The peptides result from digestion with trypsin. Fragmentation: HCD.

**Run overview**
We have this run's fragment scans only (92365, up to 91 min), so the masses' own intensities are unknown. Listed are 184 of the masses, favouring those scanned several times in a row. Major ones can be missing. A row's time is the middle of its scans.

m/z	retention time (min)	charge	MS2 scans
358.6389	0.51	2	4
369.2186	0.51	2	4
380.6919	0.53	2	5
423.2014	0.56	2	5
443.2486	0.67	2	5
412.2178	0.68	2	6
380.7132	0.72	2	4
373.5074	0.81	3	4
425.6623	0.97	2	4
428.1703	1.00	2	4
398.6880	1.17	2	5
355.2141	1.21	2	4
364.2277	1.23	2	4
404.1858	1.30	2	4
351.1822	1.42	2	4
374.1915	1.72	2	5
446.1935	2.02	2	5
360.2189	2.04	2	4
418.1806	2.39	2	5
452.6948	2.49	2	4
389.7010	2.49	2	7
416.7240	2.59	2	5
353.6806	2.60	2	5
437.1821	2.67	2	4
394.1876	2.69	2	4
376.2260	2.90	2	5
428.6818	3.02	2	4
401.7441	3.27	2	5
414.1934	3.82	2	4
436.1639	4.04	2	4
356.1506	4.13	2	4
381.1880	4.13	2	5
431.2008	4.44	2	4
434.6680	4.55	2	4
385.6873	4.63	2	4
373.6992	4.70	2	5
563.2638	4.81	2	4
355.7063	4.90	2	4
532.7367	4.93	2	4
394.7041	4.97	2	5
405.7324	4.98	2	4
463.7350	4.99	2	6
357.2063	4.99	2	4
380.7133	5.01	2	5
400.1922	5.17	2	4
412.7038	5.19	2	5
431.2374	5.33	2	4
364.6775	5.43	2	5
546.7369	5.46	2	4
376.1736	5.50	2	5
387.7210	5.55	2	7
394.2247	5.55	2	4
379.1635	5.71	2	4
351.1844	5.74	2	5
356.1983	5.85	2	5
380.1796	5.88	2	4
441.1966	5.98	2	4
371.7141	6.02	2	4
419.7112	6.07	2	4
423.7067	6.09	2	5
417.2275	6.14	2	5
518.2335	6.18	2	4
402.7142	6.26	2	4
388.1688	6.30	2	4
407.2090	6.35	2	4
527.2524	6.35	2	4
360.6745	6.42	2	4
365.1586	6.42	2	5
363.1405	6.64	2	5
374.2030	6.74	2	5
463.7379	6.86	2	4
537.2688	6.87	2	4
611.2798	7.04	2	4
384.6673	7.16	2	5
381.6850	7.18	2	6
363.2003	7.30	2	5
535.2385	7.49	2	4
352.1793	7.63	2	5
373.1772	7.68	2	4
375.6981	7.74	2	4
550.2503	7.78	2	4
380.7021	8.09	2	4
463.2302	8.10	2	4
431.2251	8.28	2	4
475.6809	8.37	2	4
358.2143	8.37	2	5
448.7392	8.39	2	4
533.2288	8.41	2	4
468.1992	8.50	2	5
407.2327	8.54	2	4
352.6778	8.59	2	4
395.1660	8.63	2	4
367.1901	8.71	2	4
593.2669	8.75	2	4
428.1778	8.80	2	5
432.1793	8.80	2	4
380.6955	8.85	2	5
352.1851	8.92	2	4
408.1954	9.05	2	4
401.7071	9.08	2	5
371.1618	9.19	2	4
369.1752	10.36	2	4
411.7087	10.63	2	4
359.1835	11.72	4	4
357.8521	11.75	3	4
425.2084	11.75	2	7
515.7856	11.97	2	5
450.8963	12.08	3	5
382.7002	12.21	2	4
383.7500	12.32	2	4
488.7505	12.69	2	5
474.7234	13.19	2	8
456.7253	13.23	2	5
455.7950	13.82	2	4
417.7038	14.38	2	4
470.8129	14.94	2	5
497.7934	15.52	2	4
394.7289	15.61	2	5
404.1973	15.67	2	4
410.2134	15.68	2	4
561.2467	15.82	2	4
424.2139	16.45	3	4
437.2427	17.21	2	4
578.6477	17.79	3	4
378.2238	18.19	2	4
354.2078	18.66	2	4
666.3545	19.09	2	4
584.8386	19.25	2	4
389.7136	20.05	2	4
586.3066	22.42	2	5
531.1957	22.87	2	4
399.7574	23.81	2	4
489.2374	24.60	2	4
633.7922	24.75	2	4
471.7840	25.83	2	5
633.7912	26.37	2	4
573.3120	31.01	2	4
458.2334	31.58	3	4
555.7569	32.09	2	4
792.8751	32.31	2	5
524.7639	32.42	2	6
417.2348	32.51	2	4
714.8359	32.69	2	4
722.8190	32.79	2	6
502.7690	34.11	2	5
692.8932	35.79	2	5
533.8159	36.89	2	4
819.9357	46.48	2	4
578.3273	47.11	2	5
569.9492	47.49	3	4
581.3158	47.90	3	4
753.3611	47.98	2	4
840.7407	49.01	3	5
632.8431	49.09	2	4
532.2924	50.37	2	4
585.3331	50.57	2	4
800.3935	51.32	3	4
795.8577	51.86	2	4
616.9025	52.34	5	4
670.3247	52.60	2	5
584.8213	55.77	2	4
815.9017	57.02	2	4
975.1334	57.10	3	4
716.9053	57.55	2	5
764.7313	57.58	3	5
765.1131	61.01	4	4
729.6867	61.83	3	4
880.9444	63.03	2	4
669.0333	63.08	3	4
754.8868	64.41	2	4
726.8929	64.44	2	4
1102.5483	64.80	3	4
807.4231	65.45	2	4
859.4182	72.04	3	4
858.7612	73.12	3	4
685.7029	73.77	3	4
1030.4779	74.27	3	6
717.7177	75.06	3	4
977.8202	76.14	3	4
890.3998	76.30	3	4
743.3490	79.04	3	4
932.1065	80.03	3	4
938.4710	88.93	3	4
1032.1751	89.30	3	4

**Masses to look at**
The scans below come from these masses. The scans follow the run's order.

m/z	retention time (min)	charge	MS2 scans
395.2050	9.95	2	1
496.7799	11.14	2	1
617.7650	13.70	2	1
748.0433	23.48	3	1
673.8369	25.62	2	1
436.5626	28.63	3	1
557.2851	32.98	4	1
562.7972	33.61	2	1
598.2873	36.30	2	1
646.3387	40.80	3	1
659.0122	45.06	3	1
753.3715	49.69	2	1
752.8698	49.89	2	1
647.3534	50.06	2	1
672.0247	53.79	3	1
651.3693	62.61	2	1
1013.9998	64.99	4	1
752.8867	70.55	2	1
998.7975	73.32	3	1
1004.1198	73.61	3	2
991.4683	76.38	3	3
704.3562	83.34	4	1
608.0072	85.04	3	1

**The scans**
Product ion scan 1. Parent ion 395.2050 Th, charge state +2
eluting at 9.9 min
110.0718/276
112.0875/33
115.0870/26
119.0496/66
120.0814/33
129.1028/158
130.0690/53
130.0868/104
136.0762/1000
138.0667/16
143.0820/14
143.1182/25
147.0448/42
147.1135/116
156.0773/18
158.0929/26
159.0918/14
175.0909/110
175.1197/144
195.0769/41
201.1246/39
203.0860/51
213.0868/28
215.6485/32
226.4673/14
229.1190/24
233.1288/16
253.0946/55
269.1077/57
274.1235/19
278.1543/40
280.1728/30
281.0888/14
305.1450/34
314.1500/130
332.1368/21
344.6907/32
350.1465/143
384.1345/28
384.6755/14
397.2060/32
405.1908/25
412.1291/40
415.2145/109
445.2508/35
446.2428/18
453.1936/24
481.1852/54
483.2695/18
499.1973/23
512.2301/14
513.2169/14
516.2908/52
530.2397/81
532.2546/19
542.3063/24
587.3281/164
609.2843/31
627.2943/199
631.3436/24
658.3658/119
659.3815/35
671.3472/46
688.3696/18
Labelled peaks: 175.1197 (y1); 445.2508 (y4); 516.2908 (y5); 587.3281 (y6); 658.3658 (y7); 203.0860 (b2); 274.1235 (b3); 158.0929 (y1-NH3); 499.1973 (b6-NH3); 175.0909 (a2); 112.0875 (immonium R-NH3)
Possible sequences:
* MAAANGVR, 99%

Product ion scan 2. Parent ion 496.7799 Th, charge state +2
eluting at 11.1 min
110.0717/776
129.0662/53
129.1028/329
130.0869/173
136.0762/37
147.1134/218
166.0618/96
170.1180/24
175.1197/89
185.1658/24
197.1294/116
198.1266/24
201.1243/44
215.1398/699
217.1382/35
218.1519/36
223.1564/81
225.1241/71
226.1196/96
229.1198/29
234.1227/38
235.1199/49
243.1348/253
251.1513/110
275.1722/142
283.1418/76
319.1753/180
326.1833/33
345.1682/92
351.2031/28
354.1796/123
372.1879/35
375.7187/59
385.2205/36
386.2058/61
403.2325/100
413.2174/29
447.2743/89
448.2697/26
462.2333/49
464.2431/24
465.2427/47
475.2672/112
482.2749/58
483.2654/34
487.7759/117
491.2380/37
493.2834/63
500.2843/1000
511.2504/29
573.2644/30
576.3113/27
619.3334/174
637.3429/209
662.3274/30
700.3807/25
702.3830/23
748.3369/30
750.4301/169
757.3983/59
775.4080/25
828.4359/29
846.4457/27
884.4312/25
Labelled peaks: 147.1134 (y1); 218.1519 (y2); 275.1722 (y3); 403.2325 (y4); 500.2843 (y5); 637.3429 (y6); 319.1753 (y6²⁺); 750.4301 (y7); 375.7187 (y7²⁺); 243.1348 (b2); 493.2834 (b4); 775.4080 (b7); 846.4457 (b8); 129.1028 (y1-H2O); 130.0869 (y1-NH3); 201.1243 (y2-NH3); 385.2205 (y4-H2O); 386.2058 (y4-NH3); 483.2654 (y5-NH3); 225.1241 (b2-H2O); 475.2672 (b4-H2O); 700.3807 (b6-H2O); 757.3983 (b7-H2O); 828.4359 (b8-H2O); 215.1398 (a2); 487.7759 (p-H2O²⁺); 129.0662 (internal GA); 198.1266 (internal PQ-CO); 223.1564 (internal IH-CO); 226.1196 (internal PQ); 235.1199 (internal HP); 251.1513 (internal IH); 283.1418 (internal PQG); 354.1796 (internal PQGA); 110.0717 (immonium H)
Possible sequences:
* EIIHPQGAK, 99%

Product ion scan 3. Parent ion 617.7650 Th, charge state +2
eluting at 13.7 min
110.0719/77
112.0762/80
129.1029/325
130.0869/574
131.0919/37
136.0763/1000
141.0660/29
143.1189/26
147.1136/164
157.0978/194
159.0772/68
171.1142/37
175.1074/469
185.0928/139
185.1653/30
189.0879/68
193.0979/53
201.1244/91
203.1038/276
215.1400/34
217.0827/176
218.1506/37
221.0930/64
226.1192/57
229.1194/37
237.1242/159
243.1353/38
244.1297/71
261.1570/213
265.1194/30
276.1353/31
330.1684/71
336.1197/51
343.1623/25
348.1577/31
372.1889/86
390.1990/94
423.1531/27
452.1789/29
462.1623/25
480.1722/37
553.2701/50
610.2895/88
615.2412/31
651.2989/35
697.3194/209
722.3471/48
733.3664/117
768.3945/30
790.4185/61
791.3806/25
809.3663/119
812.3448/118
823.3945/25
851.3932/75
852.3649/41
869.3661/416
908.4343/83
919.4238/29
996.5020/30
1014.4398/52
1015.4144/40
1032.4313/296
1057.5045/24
Labelled peaks: 147.1136 (y1); 261.1570 (y2); 390.1990 (y3); 553.2701 (y4); 610.2895 (y5); 697.3194 (y6); 189.0879 (b2); 129.1029 (y1-H2O); 130.0869 (y1-NH3); 244.1297 (y2-NH3); 372.1889 (y3-H2O); 136.0763 (immonium Y); 131.0919 (y1-NH3 13C)
Possible sequences:
* TSYGESGYENK, 99%

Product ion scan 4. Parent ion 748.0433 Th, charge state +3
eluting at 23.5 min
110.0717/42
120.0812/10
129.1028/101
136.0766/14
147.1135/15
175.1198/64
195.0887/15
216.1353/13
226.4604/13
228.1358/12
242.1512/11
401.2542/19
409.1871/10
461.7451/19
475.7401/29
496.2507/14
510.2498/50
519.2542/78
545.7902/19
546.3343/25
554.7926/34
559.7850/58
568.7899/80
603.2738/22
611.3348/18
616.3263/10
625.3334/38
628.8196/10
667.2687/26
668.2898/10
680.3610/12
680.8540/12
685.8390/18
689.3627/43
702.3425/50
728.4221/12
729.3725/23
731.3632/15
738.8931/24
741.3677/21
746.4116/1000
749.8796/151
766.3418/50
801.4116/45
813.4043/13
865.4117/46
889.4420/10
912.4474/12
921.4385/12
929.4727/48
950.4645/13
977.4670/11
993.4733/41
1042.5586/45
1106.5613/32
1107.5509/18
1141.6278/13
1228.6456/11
Labelled peaks: 175.1198 (y1); 409.1871 (y3); 667.2687 (y5); 766.3418 (y6); 865.4117 (y7); 993.4733 (y8); 1106.5613 (y9); 921.4385 (y16²⁺); 401.2542 (b4); 813.4043 (b8); 950.4645 (b9); 475.7401 (b9²⁺); 519.2542 (b10²⁺); 568.7899 (b11²⁺); 625.3334 (b12²⁺); 689.3627 (b13²⁺); 738.8931 (b14²⁺); 603.2738 (y5-CH4SO); 702.3425 (y6-CH4SO); 801.4116 (y7-CH4SO); 929.4727 (y8-CH4SO); 1042.5586 (y9-CH4SO); 1141.6278 (y10-CH4SO); 889.4420 (y16-CH4SO²⁺); 912.4474 (y16-H2O²⁺); 510.2498 (b10-H2O²⁺); 559.7850 (b11-H2O²⁺); 616.3263 (b12-H2O²⁺); 680.8540 (b13-NH3²⁺); 110.0717 (immonium H)
Possible sequences:
* KGSKPEADHSVIQVVEESM[+15.9949]R, 99%

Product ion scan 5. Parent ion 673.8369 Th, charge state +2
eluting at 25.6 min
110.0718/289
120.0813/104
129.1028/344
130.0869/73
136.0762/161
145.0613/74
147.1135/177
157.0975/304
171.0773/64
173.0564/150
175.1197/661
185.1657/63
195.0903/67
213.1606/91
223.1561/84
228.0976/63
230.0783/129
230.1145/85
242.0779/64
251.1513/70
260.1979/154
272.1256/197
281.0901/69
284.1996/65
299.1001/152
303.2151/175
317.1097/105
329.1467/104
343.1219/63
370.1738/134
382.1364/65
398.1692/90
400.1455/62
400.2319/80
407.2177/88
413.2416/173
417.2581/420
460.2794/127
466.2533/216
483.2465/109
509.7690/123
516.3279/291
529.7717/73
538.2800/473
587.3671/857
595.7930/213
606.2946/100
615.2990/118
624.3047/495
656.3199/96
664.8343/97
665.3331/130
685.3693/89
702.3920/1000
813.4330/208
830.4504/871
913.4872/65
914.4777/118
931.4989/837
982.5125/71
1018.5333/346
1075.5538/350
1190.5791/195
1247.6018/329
Labelled peaks: 175.1197 (y1); 303.2151 (y2); 417.2581 (y3); 516.3279 (y4); 587.3671 (y5); 702.3920 (y6); 830.4504 (y7); 931.4989 (y8); 466.2533 (y8²⁺); 1018.5333 (y9); 509.7690 (y9²⁺); 1075.5538 (y10); 538.2800 (y10²⁺); 1190.5791 (y11); 595.7930 (y11²⁺); 1247.6018 (y12); 624.3047 (y12²⁺); 157.0975 (b2); 272.1256 (b3); 329.1467 (b4); 400.2319 (y3-NH3); 685.3693 (y6-NH3); 407.2177 (y7-NH3²⁺); 913.4872 (y8-H2O); 914.4777 (y8-NH3); 529.7717 (y10-NH3²⁺); 615.2990 (y12-H2O²⁺); 398.1692 (b5-H2O); 129.1028 (a2); 664.8343 (p-H2O²⁺); 145.0613 (internal GS); 173.0564 (internal GD); 230.0783 (internal GDG); 230.1145 (internal TQ); 317.1097 (internal GDGS); 665.3331 (p-H2O²⁺ 13C)
Possible sequences:
* VGDGSTQDAVNKR, 99%

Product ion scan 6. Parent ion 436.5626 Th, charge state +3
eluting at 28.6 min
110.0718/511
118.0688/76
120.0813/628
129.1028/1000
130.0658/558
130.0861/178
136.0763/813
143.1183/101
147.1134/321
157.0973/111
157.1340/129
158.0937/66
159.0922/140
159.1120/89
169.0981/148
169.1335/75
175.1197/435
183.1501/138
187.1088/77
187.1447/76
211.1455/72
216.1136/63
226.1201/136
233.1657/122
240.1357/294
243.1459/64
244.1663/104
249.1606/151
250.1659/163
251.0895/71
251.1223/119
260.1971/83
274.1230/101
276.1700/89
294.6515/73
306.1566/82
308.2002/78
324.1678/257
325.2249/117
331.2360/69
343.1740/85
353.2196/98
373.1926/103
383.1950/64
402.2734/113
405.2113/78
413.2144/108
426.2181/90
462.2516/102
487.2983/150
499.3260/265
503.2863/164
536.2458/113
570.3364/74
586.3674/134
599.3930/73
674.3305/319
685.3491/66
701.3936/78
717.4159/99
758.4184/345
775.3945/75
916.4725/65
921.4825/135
Labelled peaks: 147.1134 (y1); 260.1971 (y2); 331.2360 (y3); 402.2734 (y4); 499.3260 (y5); 250.1659 (y5²⁺); 187.1088 (b2); 324.1678 (b3); 536.2458 (b5); 129.1028 (y1-H2O); 130.0861 (y1-NH3); 169.0981 (b2-H2O); 306.1566 (b3-H2O); 159.1120 (a2); 240.1357 (internal PAA); 353.2196 (internal PAAI); 110.0718 (immonium H); 159.0922 (immonium W)
Possible sequences:
* SVHPDWSPAAIK, 95%
* SVHPDWSPAALK, 5%

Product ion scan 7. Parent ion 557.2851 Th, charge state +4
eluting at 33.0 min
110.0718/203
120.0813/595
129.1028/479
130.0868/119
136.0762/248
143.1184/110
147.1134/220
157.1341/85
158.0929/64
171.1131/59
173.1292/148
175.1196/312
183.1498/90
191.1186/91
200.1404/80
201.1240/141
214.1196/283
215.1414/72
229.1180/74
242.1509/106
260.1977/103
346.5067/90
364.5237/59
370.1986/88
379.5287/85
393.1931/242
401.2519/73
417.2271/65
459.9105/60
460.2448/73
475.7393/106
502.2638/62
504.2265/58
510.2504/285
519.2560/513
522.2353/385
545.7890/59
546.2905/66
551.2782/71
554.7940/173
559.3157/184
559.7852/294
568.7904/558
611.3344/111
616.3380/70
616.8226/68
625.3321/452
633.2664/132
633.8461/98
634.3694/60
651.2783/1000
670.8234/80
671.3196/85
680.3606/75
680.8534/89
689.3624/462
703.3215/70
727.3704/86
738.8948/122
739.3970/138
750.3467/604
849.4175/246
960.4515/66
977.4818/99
Against scan 4, the neutral mass is about 16.00 Da lighter. The peaks in common include that scan's b4, b9²⁺, b10²⁺, b11²⁺, b12²⁺, b13²⁺, b14²⁺ and y1. Moved by the same mass: that scan's y3 to 393.1931, y5 to 651.2783, y6 to 750.3467, y7 to 849.4175, y8 to 977.4818.
Labelled peaks: 175.1196 (y1); 393.1931 (y3); 522.2353 (y4); 651.2783 (y5); 750.3467 (y6); 849.4175 (y7); 977.4818 (y8); 545.7890 (y9²⁺); 510.2504 (y13³⁺); 401.2519 (b4); 475.7393 (b9²⁺); 519.2560 (b10²⁺); 346.5067 (b10³⁺); 568.7904 (b11²⁺); 379.5287 (b11³⁺); 625.3321 (b12²⁺); 417.2271 (b12³⁺); 689.3624 (b13²⁺); 459.9105 (b13³⁺); 738.8948 (b14²⁺); 158.0929 (y1-NH3); 504.2265 (y4-H2O); 633.2664 (y5-H2O); 960.4515 (y8-NH3); 559.7852 (b11-H2O²⁺); 616.8226 (b12-NH3²⁺); 680.8534 (b13-NH3²⁺); 201.1240 (internal VE-CO); 229.1180 (internal VE); 242.1509 (internal IQ); 110.0718 (immonium H); 460.2448 (b13³⁺ 13C); 546.2905 (y9²⁺ 13C); 739.3970 (b14²⁺ 13C)
Possible sequences:
* KGSKPEADHSVIQVVEESMR, 99%

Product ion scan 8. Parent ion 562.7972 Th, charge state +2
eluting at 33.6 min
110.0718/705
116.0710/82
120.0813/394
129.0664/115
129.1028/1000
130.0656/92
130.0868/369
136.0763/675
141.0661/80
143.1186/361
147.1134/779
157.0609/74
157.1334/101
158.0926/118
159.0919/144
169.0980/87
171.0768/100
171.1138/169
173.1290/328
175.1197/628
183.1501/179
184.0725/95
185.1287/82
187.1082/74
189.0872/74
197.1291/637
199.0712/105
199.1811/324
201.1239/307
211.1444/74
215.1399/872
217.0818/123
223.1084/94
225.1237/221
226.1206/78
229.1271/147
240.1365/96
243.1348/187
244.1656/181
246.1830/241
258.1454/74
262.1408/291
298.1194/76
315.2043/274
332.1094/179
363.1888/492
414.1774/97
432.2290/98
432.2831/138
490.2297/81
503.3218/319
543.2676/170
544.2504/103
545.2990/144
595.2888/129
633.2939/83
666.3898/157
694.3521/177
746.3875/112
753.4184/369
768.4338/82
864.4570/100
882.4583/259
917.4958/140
Labelled peaks: 147.1134 (y1); 246.1830 (y2); 432.2831 (y4); 503.3218 (y5); 666.3898 (y6); 753.4184 (y7); 882.4583 (y8); 243.1348 (b2); 129.1028 (y1-H2O); 130.0868 (y1-NH3); 864.4570 (y8-H2O); 225.1237 (b2-H2O); 215.1399 (a2); 240.1365 (internal ASV-H2O); 258.1454 (internal ASV); 136.0763 (immonium Y)
Possible sequences:
* ELESYASVVK, 99%

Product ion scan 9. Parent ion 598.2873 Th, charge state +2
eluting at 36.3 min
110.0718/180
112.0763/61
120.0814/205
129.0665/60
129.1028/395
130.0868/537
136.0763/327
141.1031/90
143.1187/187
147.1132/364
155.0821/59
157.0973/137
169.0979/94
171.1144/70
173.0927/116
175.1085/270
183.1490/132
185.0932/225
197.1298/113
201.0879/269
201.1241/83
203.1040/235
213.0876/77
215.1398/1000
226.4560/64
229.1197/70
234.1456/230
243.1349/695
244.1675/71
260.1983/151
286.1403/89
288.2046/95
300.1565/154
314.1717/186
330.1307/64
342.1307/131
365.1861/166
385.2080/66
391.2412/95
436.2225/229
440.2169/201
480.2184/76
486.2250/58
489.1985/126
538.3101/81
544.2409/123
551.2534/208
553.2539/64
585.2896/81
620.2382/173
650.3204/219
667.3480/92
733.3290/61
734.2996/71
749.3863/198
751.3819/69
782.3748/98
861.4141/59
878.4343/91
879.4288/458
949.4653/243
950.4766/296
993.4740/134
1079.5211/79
Labelled peaks: 147.1132 (y1); 260.1983 (y2); 391.2412 (y3); 538.3101 (y4); 667.3480 (y5); 782.3748 (y6); 879.4288 (y7); 440.2169 (y7²⁺); 993.4740 (y8); 203.1040 (b2); 129.1028 (y1-H2O); 130.0868 (y1-NH3); 650.3204 (y5-NH3); 861.4141 (y7-H2O); 185.0932 (b2-H2O); 175.1085 (a2); 342.1307 (internal PDE); 489.1985 (internal PDEF); 620.2382 (internal PDEFM); 733.3290 (internal PDEFMI); 120.0814 (immonium F)
Possible sequences:
* TTNPDEFMIK, 99%

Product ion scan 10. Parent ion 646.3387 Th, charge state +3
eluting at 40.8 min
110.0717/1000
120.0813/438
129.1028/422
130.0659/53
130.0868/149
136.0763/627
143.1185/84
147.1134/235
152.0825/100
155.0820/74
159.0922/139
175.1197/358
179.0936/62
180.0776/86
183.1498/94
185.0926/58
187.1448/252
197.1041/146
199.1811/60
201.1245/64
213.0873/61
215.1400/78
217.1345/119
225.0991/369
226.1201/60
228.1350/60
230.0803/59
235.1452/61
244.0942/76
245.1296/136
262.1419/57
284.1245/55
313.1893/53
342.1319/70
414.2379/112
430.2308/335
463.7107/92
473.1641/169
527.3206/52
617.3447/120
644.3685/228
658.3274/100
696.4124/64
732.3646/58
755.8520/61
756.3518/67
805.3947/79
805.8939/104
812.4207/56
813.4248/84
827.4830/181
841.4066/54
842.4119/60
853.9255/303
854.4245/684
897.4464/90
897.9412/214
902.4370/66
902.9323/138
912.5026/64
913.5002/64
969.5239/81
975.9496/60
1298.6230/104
Labelled peaks: 175.1197 (y1); 617.3447 (y5); 827.4830 (y7); 414.2379 (y7²⁺); 245.1296 (b2); 463.7107 (b8²⁺); 217.1345 (a2); 110.0717 (immonium H); 120.0813 (immonium F)
Possible sequences:
* FPGRDHESLAPIFTPPR, 90%

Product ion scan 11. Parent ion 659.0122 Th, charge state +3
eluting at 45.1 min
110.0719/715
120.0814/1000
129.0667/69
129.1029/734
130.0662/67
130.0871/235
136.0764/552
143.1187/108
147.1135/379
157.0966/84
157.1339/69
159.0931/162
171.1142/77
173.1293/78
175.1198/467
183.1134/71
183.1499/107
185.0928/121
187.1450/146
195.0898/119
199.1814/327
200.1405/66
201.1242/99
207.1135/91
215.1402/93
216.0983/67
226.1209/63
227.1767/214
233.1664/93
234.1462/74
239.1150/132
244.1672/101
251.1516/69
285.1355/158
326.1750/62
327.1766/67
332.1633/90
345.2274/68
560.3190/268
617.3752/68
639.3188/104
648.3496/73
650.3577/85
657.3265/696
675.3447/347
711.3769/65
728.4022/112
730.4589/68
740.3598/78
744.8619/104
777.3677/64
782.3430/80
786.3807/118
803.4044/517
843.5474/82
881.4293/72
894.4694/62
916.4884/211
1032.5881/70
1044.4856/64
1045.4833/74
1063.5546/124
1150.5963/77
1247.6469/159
Labelled peaks: 175.1198 (y1); 345.2274 (y3); 560.3190 (y5); 675.3447 (y6); 803.4044 (y7); 916.4884 (y8); 1063.5546 (y9); 1150.5963 (y10); 1247.6469 (y11); 227.1767 (b2); 728.4022 (b7); 786.3807 (y7-NH3); 711.3769 (b7-NH3); 894.4694 (b9-H2O); 199.1814 (a2); 143.1187 (internal AV-CO); 157.0966 (internal PS-CO); 171.1142 (internal AV); 185.0928 (internal PS); 216.0983 (internal TN); 226.1209 (internal QP); 332.1633 (internal PSF); 120.0814 (immonium F)
Possible sequences:
* LLASTNQPSFIQDSQAVR, 99%

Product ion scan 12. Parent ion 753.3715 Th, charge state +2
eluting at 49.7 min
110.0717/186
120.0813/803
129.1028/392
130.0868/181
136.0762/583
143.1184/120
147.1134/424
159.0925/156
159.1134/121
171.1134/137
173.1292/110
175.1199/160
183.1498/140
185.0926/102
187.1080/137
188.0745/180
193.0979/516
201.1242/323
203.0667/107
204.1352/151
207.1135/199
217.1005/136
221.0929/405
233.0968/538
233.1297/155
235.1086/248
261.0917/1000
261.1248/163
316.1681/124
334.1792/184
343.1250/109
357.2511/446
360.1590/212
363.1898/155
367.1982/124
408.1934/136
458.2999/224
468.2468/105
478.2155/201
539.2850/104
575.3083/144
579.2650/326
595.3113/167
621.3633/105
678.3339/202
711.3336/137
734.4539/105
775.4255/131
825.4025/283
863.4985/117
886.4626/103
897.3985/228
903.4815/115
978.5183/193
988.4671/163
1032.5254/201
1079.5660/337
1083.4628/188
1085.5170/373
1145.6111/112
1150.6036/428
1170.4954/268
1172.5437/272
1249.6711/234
Labelled peaks: 147.1134 (y1); 575.3083 (y5); 903.4815 (y8); 1032.5254 (y9); 129.1028 (y1-H2O); 130.0868 (y1-NH3); 886.4626 (y8-NH3); 1170.4954 (b10-H2O)
Possible sequences:
* LEETENITEEAVK with an M+1 precursor, 30%
* LGFASFASEPYTSK with an M+1 precursor, 20%
* none of these, 50%

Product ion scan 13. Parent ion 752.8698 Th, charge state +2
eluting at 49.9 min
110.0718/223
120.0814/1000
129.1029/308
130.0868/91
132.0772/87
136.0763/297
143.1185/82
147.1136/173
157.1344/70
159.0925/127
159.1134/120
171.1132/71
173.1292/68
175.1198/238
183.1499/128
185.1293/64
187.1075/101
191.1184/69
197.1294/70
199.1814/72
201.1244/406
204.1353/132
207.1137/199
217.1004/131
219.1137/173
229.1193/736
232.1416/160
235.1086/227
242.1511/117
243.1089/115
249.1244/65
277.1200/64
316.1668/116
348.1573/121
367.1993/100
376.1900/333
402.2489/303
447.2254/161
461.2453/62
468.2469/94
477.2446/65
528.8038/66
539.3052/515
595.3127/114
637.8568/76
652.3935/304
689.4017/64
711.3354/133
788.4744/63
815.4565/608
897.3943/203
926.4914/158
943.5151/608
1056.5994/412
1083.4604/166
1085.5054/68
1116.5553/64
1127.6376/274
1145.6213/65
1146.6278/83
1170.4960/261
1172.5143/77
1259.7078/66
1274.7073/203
Labelled peaks: 147.1136 (y1); 595.3127 (y5); 171.1132 (b2); 129.1029 (y1-H2O); 130.0868 (y1-NH3); 143.1185 (a2); 120.0814 (immonium F); 136.0763 (immonium Y)
Possible sequences:
* LGFASFASEPYTSK, 60%
* none of these, 40%
Probably mixed in: VEFALQYIHGIGR (2+), giving 175.1198 (y1); 229.1193 (b2); 232.1416 (y2); 402.2489 (y4); 447.2254 (b4); 539.3052 (y5); 652.3935 (y6); 815.4565 (y7); 943.5151 (y8); 1056.5994 (y9); 1127.6376 (y10); 1274.7073 (y11)

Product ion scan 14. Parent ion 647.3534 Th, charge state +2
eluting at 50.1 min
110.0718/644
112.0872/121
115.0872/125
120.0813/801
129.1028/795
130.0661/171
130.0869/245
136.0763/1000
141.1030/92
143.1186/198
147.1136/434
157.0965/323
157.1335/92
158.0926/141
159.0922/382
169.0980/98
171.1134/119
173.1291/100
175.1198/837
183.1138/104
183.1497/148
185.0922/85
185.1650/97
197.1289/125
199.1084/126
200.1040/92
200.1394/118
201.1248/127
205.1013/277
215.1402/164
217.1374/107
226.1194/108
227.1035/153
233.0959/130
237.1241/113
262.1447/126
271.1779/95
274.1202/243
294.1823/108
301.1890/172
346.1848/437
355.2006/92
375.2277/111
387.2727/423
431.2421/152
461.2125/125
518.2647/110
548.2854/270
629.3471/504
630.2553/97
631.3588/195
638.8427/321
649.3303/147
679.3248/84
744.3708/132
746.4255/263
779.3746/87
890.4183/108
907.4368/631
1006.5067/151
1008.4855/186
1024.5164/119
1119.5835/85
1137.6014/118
Labelled peaks: 175.1198 (y1); 387.2727 (y3); 746.4255 (y6); 1024.5164 (y8); 1137.6014 (y9); 548.2854 (b4); 679.3248 (b5); 907.4368 (b7); 1006.5067 (b8); 1119.5835 (b9); 158.0926 (y1-NH3); 271.1779 (y2-NH3); 890.4183 (b7-NH3); 638.8427 (p-NH3²⁺); 112.0872 (immonium R-NH3); 136.0763 (immonium Y)
Possible sequences:
* RIYDMIDVLR, 99%

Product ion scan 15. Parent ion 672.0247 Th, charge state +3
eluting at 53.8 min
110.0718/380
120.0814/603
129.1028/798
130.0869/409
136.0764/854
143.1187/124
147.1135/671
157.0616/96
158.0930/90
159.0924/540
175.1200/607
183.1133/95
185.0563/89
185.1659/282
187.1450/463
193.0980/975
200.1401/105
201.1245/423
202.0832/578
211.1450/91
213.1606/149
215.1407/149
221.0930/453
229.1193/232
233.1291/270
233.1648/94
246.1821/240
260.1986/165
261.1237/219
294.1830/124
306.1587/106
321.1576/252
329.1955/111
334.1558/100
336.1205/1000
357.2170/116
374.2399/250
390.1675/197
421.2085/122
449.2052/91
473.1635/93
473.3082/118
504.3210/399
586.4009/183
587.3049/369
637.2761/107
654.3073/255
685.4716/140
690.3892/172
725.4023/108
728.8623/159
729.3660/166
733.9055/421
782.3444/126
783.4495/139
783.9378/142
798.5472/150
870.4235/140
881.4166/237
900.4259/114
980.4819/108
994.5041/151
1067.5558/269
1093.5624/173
Labelled peaks: 147.1135 (y1); 260.1986 (y2); 374.2399 (y3); 473.3082 (y4); 586.4009 (y5); 685.4716 (y6); 798.5472 (y7); 690.3892 (y13²⁺); 733.9055 (y14²⁺); 221.0930 (b2); 336.1205 (b3); 449.2052 (b4); 129.1028 (y1-H2O); 130.0869 (y1-NH3); 357.2170 (y3-NH3); 193.0980 (a2); 421.2085 (a4); 202.0832 (internal SGG); 110.0718 (immonium H); 136.0764 (immonium Y)
Possible sequences:
* GYDIVSGGTDNHLVLVNLK, 99%

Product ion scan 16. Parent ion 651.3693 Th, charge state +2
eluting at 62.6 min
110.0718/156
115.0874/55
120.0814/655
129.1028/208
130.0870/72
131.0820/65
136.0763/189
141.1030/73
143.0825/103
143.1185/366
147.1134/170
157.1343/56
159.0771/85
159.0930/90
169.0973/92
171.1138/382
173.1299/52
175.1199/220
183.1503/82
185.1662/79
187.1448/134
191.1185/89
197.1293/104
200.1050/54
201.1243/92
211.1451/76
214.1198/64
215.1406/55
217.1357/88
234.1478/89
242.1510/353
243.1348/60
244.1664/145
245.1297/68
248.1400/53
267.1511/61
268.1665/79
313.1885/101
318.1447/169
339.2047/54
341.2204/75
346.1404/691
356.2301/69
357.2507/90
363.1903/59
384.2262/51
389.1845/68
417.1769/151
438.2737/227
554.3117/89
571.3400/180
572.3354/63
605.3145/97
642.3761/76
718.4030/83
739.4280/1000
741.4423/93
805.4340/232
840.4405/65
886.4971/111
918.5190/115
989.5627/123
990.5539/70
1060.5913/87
Labelled peaks: 147.1134 (y1); 234.1478 (y2); 363.1903 (y3); 605.3145 (y5); 718.4030 (y6); 805.4340 (y7); 918.5190 (y8); 989.5627 (y9); 1060.5913 (y10); 171.1138 (b2); 242.1510 (b3); 313.1885 (b4); 384.2262 (b5); 129.1028 (y1-H2O); 130.0870 (y1-NH3); 143.1185 (a2); 356.2301 (a5); 214.1198 (internal AAA)
Possible sequences:
* GLAAALSLLEESK, 99%

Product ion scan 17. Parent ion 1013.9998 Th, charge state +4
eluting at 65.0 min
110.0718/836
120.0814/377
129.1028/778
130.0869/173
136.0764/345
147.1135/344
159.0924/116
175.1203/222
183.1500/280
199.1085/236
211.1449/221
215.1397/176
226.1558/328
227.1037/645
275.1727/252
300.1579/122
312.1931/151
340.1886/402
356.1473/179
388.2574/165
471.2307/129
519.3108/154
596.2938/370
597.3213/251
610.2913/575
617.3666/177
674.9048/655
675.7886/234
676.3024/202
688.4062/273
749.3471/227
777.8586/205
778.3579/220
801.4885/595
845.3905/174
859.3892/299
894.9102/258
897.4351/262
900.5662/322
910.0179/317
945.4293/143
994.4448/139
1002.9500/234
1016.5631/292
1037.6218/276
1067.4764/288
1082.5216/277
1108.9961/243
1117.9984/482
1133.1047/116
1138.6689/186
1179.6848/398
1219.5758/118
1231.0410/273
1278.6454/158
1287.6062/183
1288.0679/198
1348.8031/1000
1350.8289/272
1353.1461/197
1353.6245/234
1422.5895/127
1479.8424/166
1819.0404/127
Labelled peaks: 147.1135 (y1); 275.1727 (y3); 388.2574 (y4); 617.3666 (y6); 688.4062 (y7); 801.4885 (y8); 900.5662 (y9); 1037.6218 (y10); 519.3108 (y10²⁺); 1138.6689 (y11); 1348.8031 (y13); 674.9048 (y13²⁺); 1479.8424 (y14); 1819.0404 (y17); 910.0179 (y17²⁺); 1133.1047 (y21²⁺); 226.1558 (b2); 597.3213 (b5); 897.4351 (b9); 1082.5216 (b11); 1219.5758 (b12); 610.2913 (b12²⁺); 749.3471 (b14²⁺); 777.8586 (b15²⁺); 859.3892 (b16²⁺); 894.9102 (b17²⁺); 945.4293 (b18²⁺); 1002.9500 (b19²⁺); 1067.4764 (b20²⁺); 1117.9984 (b21²⁺); 1231.0410 (b23²⁺); 129.1028 (y1-H2O); 130.0869 (y1-NH3); 994.4448 (b19-NH3²⁺); 1108.9961 (b21-H2O²⁺); 183.1500 (internal PL-CO); 199.1085 (internal TP); 211.1449 (internal PL); 215.1397 (internal LT); 227.1037 (internal PE); 300.1579 (internal EIG); 312.1931 (internal PLT); 340.1886 (internal PEL); 356.1473 (internal PEE); 471.2307 (internal PELM); 110.0718 (immonium H); 120.0814 (immonium F); 136.0764 (immonium Y); 778.3579 (b15²⁺ 13C)
Possible sequences:
* KPEEIGAGDQGHMFGYATDETPELMPLTHVLATQLGAK, 99%

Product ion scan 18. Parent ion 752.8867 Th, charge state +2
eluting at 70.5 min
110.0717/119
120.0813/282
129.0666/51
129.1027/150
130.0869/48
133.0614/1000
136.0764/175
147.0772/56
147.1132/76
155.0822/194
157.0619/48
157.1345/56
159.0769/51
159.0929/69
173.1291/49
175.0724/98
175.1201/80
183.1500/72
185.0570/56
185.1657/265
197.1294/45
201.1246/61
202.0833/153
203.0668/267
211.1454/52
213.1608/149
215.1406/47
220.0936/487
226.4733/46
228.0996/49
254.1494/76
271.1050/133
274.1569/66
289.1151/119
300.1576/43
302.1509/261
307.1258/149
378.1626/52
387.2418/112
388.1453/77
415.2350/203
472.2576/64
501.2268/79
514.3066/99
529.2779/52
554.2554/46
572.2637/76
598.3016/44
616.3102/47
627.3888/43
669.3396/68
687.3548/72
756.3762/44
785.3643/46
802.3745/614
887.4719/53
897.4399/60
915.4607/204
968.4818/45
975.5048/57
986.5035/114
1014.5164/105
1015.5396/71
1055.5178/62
Labelled peaks: 133.0614 (y1); 220.0936 (y2); 307.1258 (y3); 378.1626 (y4); 213.1608 (b2); 514.3066 (b5); 627.3888 (b6); 202.0833 (y2-H2O); 203.0668 (y2-NH3); 289.1151 (y3-H2O); 185.1657 (a2); 147.0772 (internal SS-CO); 155.0822 (internal PG); 157.0619 (internal SS-H2O); 159.0769 (internal SA); 175.0724 (internal SS); 183.1500 (internal LP-CO); 211.1454 (internal LP); 300.1576 (internal ADL); 302.1509 (internal PGF); 415.2350 (internal LPGF); 472.2576 (internal PGFLG); 529.2779 (internal PGFLGG); 120.0813 (immonium F)
Possible sequences:
* VLPGFLGGSADLASSN, 85%
* VIPGFLGGSADLASSN, 15%

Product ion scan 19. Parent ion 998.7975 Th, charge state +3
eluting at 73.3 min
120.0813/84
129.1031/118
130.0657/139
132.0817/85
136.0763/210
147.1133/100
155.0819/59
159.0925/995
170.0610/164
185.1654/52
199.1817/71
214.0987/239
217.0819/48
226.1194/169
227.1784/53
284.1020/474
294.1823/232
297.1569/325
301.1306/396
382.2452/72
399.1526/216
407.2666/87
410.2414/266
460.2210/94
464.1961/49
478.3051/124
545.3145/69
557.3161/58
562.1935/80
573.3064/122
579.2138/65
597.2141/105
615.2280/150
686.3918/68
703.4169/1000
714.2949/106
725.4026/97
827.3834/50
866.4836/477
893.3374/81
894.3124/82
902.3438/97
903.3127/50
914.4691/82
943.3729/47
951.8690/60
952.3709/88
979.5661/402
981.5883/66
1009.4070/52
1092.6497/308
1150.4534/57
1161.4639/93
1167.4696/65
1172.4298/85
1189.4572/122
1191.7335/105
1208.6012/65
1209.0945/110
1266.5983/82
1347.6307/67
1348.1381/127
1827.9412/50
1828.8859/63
Labelled peaks: 147.1133 (y1); 294.1823 (y2); 407.2666 (y3); 478.3051 (y4); 703.4169 (y6); 866.4836 (y7); 979.5661 (y8); 1092.6497 (y9); 1191.7335 (y10); 1827.9412 (y16); 914.4691 (y16²⁺); 1208.6012 (y23²⁺); 1347.6307 (y25²⁺); 301.1306 (b2); 464.1961 (b3); 579.2138 (b4); 1167.4696 (b11); 129.1031 (y1-H2O); 686.3918 (y6-NH3); 284.1020 (b2-NH3); 562.1935 (b4-NH3); 893.3374 (b8-H2O); 1150.4534 (b11-NH3); 155.0819 (internal PG); 199.1817 (internal IL-CO); 217.0819 (internal SE); 226.1194 (internal PQ); 227.1784 (internal IL); 297.1569 (internal QAP); 410.2414 (internal PQAI); 460.2210 (internal YPQA); 120.0813 (immonium F); 136.0763 (immonium Y); 159.0925 (immonium W); 1209.0945 (y23²⁺ 13C); 1348.1381 (y25²⁺ 13C)
Possible sequences:
* WNYDGSSTGQAPGEDSEVILYPQAIFK, carrying a sodium ion in place of a proton (+21.982 Da) at an undetermined site, 90%

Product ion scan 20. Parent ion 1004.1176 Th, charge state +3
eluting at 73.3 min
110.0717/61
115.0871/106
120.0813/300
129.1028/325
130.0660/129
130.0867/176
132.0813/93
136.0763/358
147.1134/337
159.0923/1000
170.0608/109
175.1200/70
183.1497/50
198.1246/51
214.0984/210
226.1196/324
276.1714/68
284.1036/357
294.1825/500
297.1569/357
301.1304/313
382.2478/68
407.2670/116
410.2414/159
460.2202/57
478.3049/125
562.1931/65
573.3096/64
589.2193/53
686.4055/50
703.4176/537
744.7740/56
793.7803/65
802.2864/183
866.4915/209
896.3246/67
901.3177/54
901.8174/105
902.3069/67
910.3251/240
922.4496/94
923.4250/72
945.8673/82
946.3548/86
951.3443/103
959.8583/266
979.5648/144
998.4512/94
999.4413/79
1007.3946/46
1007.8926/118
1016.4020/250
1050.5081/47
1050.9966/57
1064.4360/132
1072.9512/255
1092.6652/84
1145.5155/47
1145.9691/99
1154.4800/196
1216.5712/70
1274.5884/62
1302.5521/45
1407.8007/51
Against scan 19, the neutral mass is about 15.96 Da heavier. Shared peaks include scan 19's b2, y1, y2, y3, y4, y6 and y8. Moved by the same mass, divided by the ion's charge: that scan's y16²⁺ to 922.4496, y23²⁺ to 1216.5712.
Labelled peaks: 147.1134 (y1); 294.1825 (y2); 407.2670 (y3); 478.3049 (y4); 703.4176 (y6); 979.5648 (y8); 1407.8007 (y12); 922.4496 (y16²⁺); 1050.5081 (y19²⁺); 1216.5712 (y23²⁺); 301.1304 (b2); 129.1028 (y1-H2O); 130.0867 (y1-NH3); 276.1714 (y2-H2O); 284.1036 (b2-NH3); 562.1931 (b4-NH3); 951.3443 (b9-NH3); 998.4512 (p-NH3³⁺); 198.1246 (internal PQ-CO); 226.1196 (internal PQ); 297.1569 (internal QAP); 410.2414 (internal PQAI); 460.2202 (internal YPQA); 120.0813 (immonium F); 136.0763 (immonium Y); 159.0923 (immonium W)
Possible sequences:
* WNYDGSSTGQAPGEDSEVILYPQAIFK + a calcium ion in place of two protons (+37.947 Da) (site open), 90%

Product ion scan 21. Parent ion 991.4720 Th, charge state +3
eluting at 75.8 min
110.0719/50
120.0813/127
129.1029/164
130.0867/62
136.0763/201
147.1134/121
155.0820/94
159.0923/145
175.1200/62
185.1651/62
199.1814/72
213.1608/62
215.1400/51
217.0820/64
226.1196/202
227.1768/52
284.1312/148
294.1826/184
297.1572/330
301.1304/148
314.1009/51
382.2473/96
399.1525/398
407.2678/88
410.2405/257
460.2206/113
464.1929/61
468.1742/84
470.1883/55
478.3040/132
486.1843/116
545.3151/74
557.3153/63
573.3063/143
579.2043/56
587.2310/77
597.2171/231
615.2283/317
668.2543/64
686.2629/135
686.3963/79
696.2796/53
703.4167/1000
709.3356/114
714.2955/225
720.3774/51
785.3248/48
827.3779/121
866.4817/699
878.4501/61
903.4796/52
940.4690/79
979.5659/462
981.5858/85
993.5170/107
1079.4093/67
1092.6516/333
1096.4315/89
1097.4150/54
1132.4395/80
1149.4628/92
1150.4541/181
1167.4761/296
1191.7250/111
Relative to scan 19, this peptide measures about 21.98 Da lighter. Shared peaks include that scan's y2, y3, y4, y6, y7, y8, y9 and y10. Shifted by that mass, divided by the ion's charge: that scan's y16²⁺ to 903.4796.
Labelled peaks: 147.1134 (y1); 294.1826 (y2); 407.2678 (y3); 478.3040 (y4); 703.4167 (y6); 866.4817 (y7); 979.5659 (y8); 1092.6516 (y9); 1191.7250 (y10); 903.4796 (y16²⁺); 301.1304 (b2); 464.1929 (b3); 1096.4315 (b10); 1167.4761 (b11); 129.1029 (y1-H2O); 130.0867 (y1-NH3); 686.3963 (y6-NH3); 1079.4093 (b10-NH3); 1149.4628 (b11-H2O); 1150.4541 (b11-NH3); 155.0820 (internal PG); 185.1651 (internal VI-CO); 199.1814 (internal IL-CO); 213.1608 (internal VI); 217.0820 (internal SE); 226.1196 (internal PQ); 227.1768 (internal IL); 297.1572 (internal QAP); 399.1525 (internal PGED); 410.2405 (internal PQAI); 460.2206 (internal YPQA); 486.1843 (internal PGEDS); 615.2283 (internal PGEDSE); 120.0813 (immonium F); 136.0763 (immonium Y); 159.0923 (immonium W)
Possible sequences:
* WNYDGSSTGQAPGEDSEVILYPQAIFK, 70%
* WNYDGSSTGQAPGEDSEVIIYPQAIFK, 30%

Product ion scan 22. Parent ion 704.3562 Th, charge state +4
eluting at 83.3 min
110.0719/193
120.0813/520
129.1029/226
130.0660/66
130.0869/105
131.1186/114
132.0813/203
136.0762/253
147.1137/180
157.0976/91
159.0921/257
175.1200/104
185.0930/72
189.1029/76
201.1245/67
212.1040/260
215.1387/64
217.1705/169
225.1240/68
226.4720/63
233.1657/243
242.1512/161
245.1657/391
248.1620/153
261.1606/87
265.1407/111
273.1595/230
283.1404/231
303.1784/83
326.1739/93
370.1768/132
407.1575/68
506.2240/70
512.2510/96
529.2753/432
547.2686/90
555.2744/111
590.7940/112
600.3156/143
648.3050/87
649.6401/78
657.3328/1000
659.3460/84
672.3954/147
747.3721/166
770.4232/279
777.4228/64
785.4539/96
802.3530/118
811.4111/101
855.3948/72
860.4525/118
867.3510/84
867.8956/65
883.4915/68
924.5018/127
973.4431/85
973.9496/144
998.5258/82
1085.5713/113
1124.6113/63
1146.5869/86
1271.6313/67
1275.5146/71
Labelled peaks: 175.1200 (y1); 303.1784 (y3); 529.2753 (y5); 265.1407 (y5²⁺); 600.3156 (y6); 657.3328 (y7); 770.4232 (y8); 883.4915 (y9); 998.5258 (y10); 1085.5713 (y11); 1271.6313 (y12); 242.1512 (b2); 648.3050 (b6); 747.3721 (b7); 860.4525 (b8); 512.2510 (y5-NH3); 225.1240 (b2-NH3); 407.1575 (internal DAGY); 136.0762 (immonium Y); 159.0921 (immonium W)
Possible sequences:
* LQDAGYVIVGNIGDQWSDLLGAPEGAR, 70%
* LQDAGYVIVGNIGDQWSDILGAPEGAR, 30%

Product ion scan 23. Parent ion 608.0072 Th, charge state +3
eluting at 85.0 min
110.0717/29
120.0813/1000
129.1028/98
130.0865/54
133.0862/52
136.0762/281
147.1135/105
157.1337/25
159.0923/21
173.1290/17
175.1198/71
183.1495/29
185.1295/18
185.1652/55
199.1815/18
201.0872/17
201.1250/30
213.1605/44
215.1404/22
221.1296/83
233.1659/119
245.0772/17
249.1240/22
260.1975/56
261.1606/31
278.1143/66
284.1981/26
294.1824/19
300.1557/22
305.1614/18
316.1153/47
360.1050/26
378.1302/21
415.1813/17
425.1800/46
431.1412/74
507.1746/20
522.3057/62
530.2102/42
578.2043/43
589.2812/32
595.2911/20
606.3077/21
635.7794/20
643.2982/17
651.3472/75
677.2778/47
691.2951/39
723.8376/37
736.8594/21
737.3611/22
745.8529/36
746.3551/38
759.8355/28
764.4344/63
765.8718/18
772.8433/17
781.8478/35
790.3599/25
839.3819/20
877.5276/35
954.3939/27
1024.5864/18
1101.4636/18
Labelled peaks: 175.1198 (y1); 522.3057 (y4); 651.3472 (y5); 764.4344 (y6); 1024.5864 (y8); 213.1605 (b2); 284.1981 (b3); 305.1614 (y2-NH3); 185.1652 (a2); 157.1337 (internal AL-CO); 173.1290 (internal SI-CO); 185.1295 (internal AL); 201.1250 (internal SI); 233.1659 (internal FL-CO); 261.1606 (internal FL); 120.0813 (immonium F)
Possible sequences:
* LVALGGTDAFLLESIFR, 99%

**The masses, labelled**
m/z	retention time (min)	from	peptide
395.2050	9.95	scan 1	MAAANGVR
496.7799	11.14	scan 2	EIIHPQGAK
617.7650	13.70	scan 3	TSYGESGYENK
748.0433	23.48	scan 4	KGSKPEADHSVIQVVEESM[+15.9949]R
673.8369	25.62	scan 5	VGDGSTQDAVNKR
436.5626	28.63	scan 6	SVHPDWSPAAIK
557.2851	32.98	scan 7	KGSKPEADHSVIQVVEESMR
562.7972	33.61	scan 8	ELESYASVVK
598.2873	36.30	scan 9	TTNPDEFMIK
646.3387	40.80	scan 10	FPGRDHESLAPIFTPPR
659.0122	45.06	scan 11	LLASTNQPSFIQDSQAVR
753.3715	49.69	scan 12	LEETENITEEAVK with an M+1 precursor (only a guess)
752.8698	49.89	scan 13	LGFASFASEPYTSK (uncertain)
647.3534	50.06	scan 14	RIYDMIDVLR
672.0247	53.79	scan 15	GYDIVSGGTDNHLVLVNLK
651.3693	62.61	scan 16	GLAAALSLLEESK
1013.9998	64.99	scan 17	KPEEIGAGDQGHMFGYATDETPELMPLTHVLATQLGAK
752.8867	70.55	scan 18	VLPGFLGGSADLASSN
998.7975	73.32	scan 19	WNYDGSSTGQAPGEDSEVILYPQAIFK, carrying a sodium ion in place of a proton (+21.982 Da) at an undetermined site
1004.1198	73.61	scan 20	WNYDGSSTGQAPGEDSEVILYPQAIFK with a calcium ion in place of two protons (+37.947 Da) (unlocalised)
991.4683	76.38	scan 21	WNYDGSSTGQAPGEDSEVILYPQAIFK (I or L uncertain)
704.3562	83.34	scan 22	LQDAGYVIVGNIGDQWSDLLGAPEGAR (I or L uncertain)
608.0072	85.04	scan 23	LVALGGTDAFLLESIFR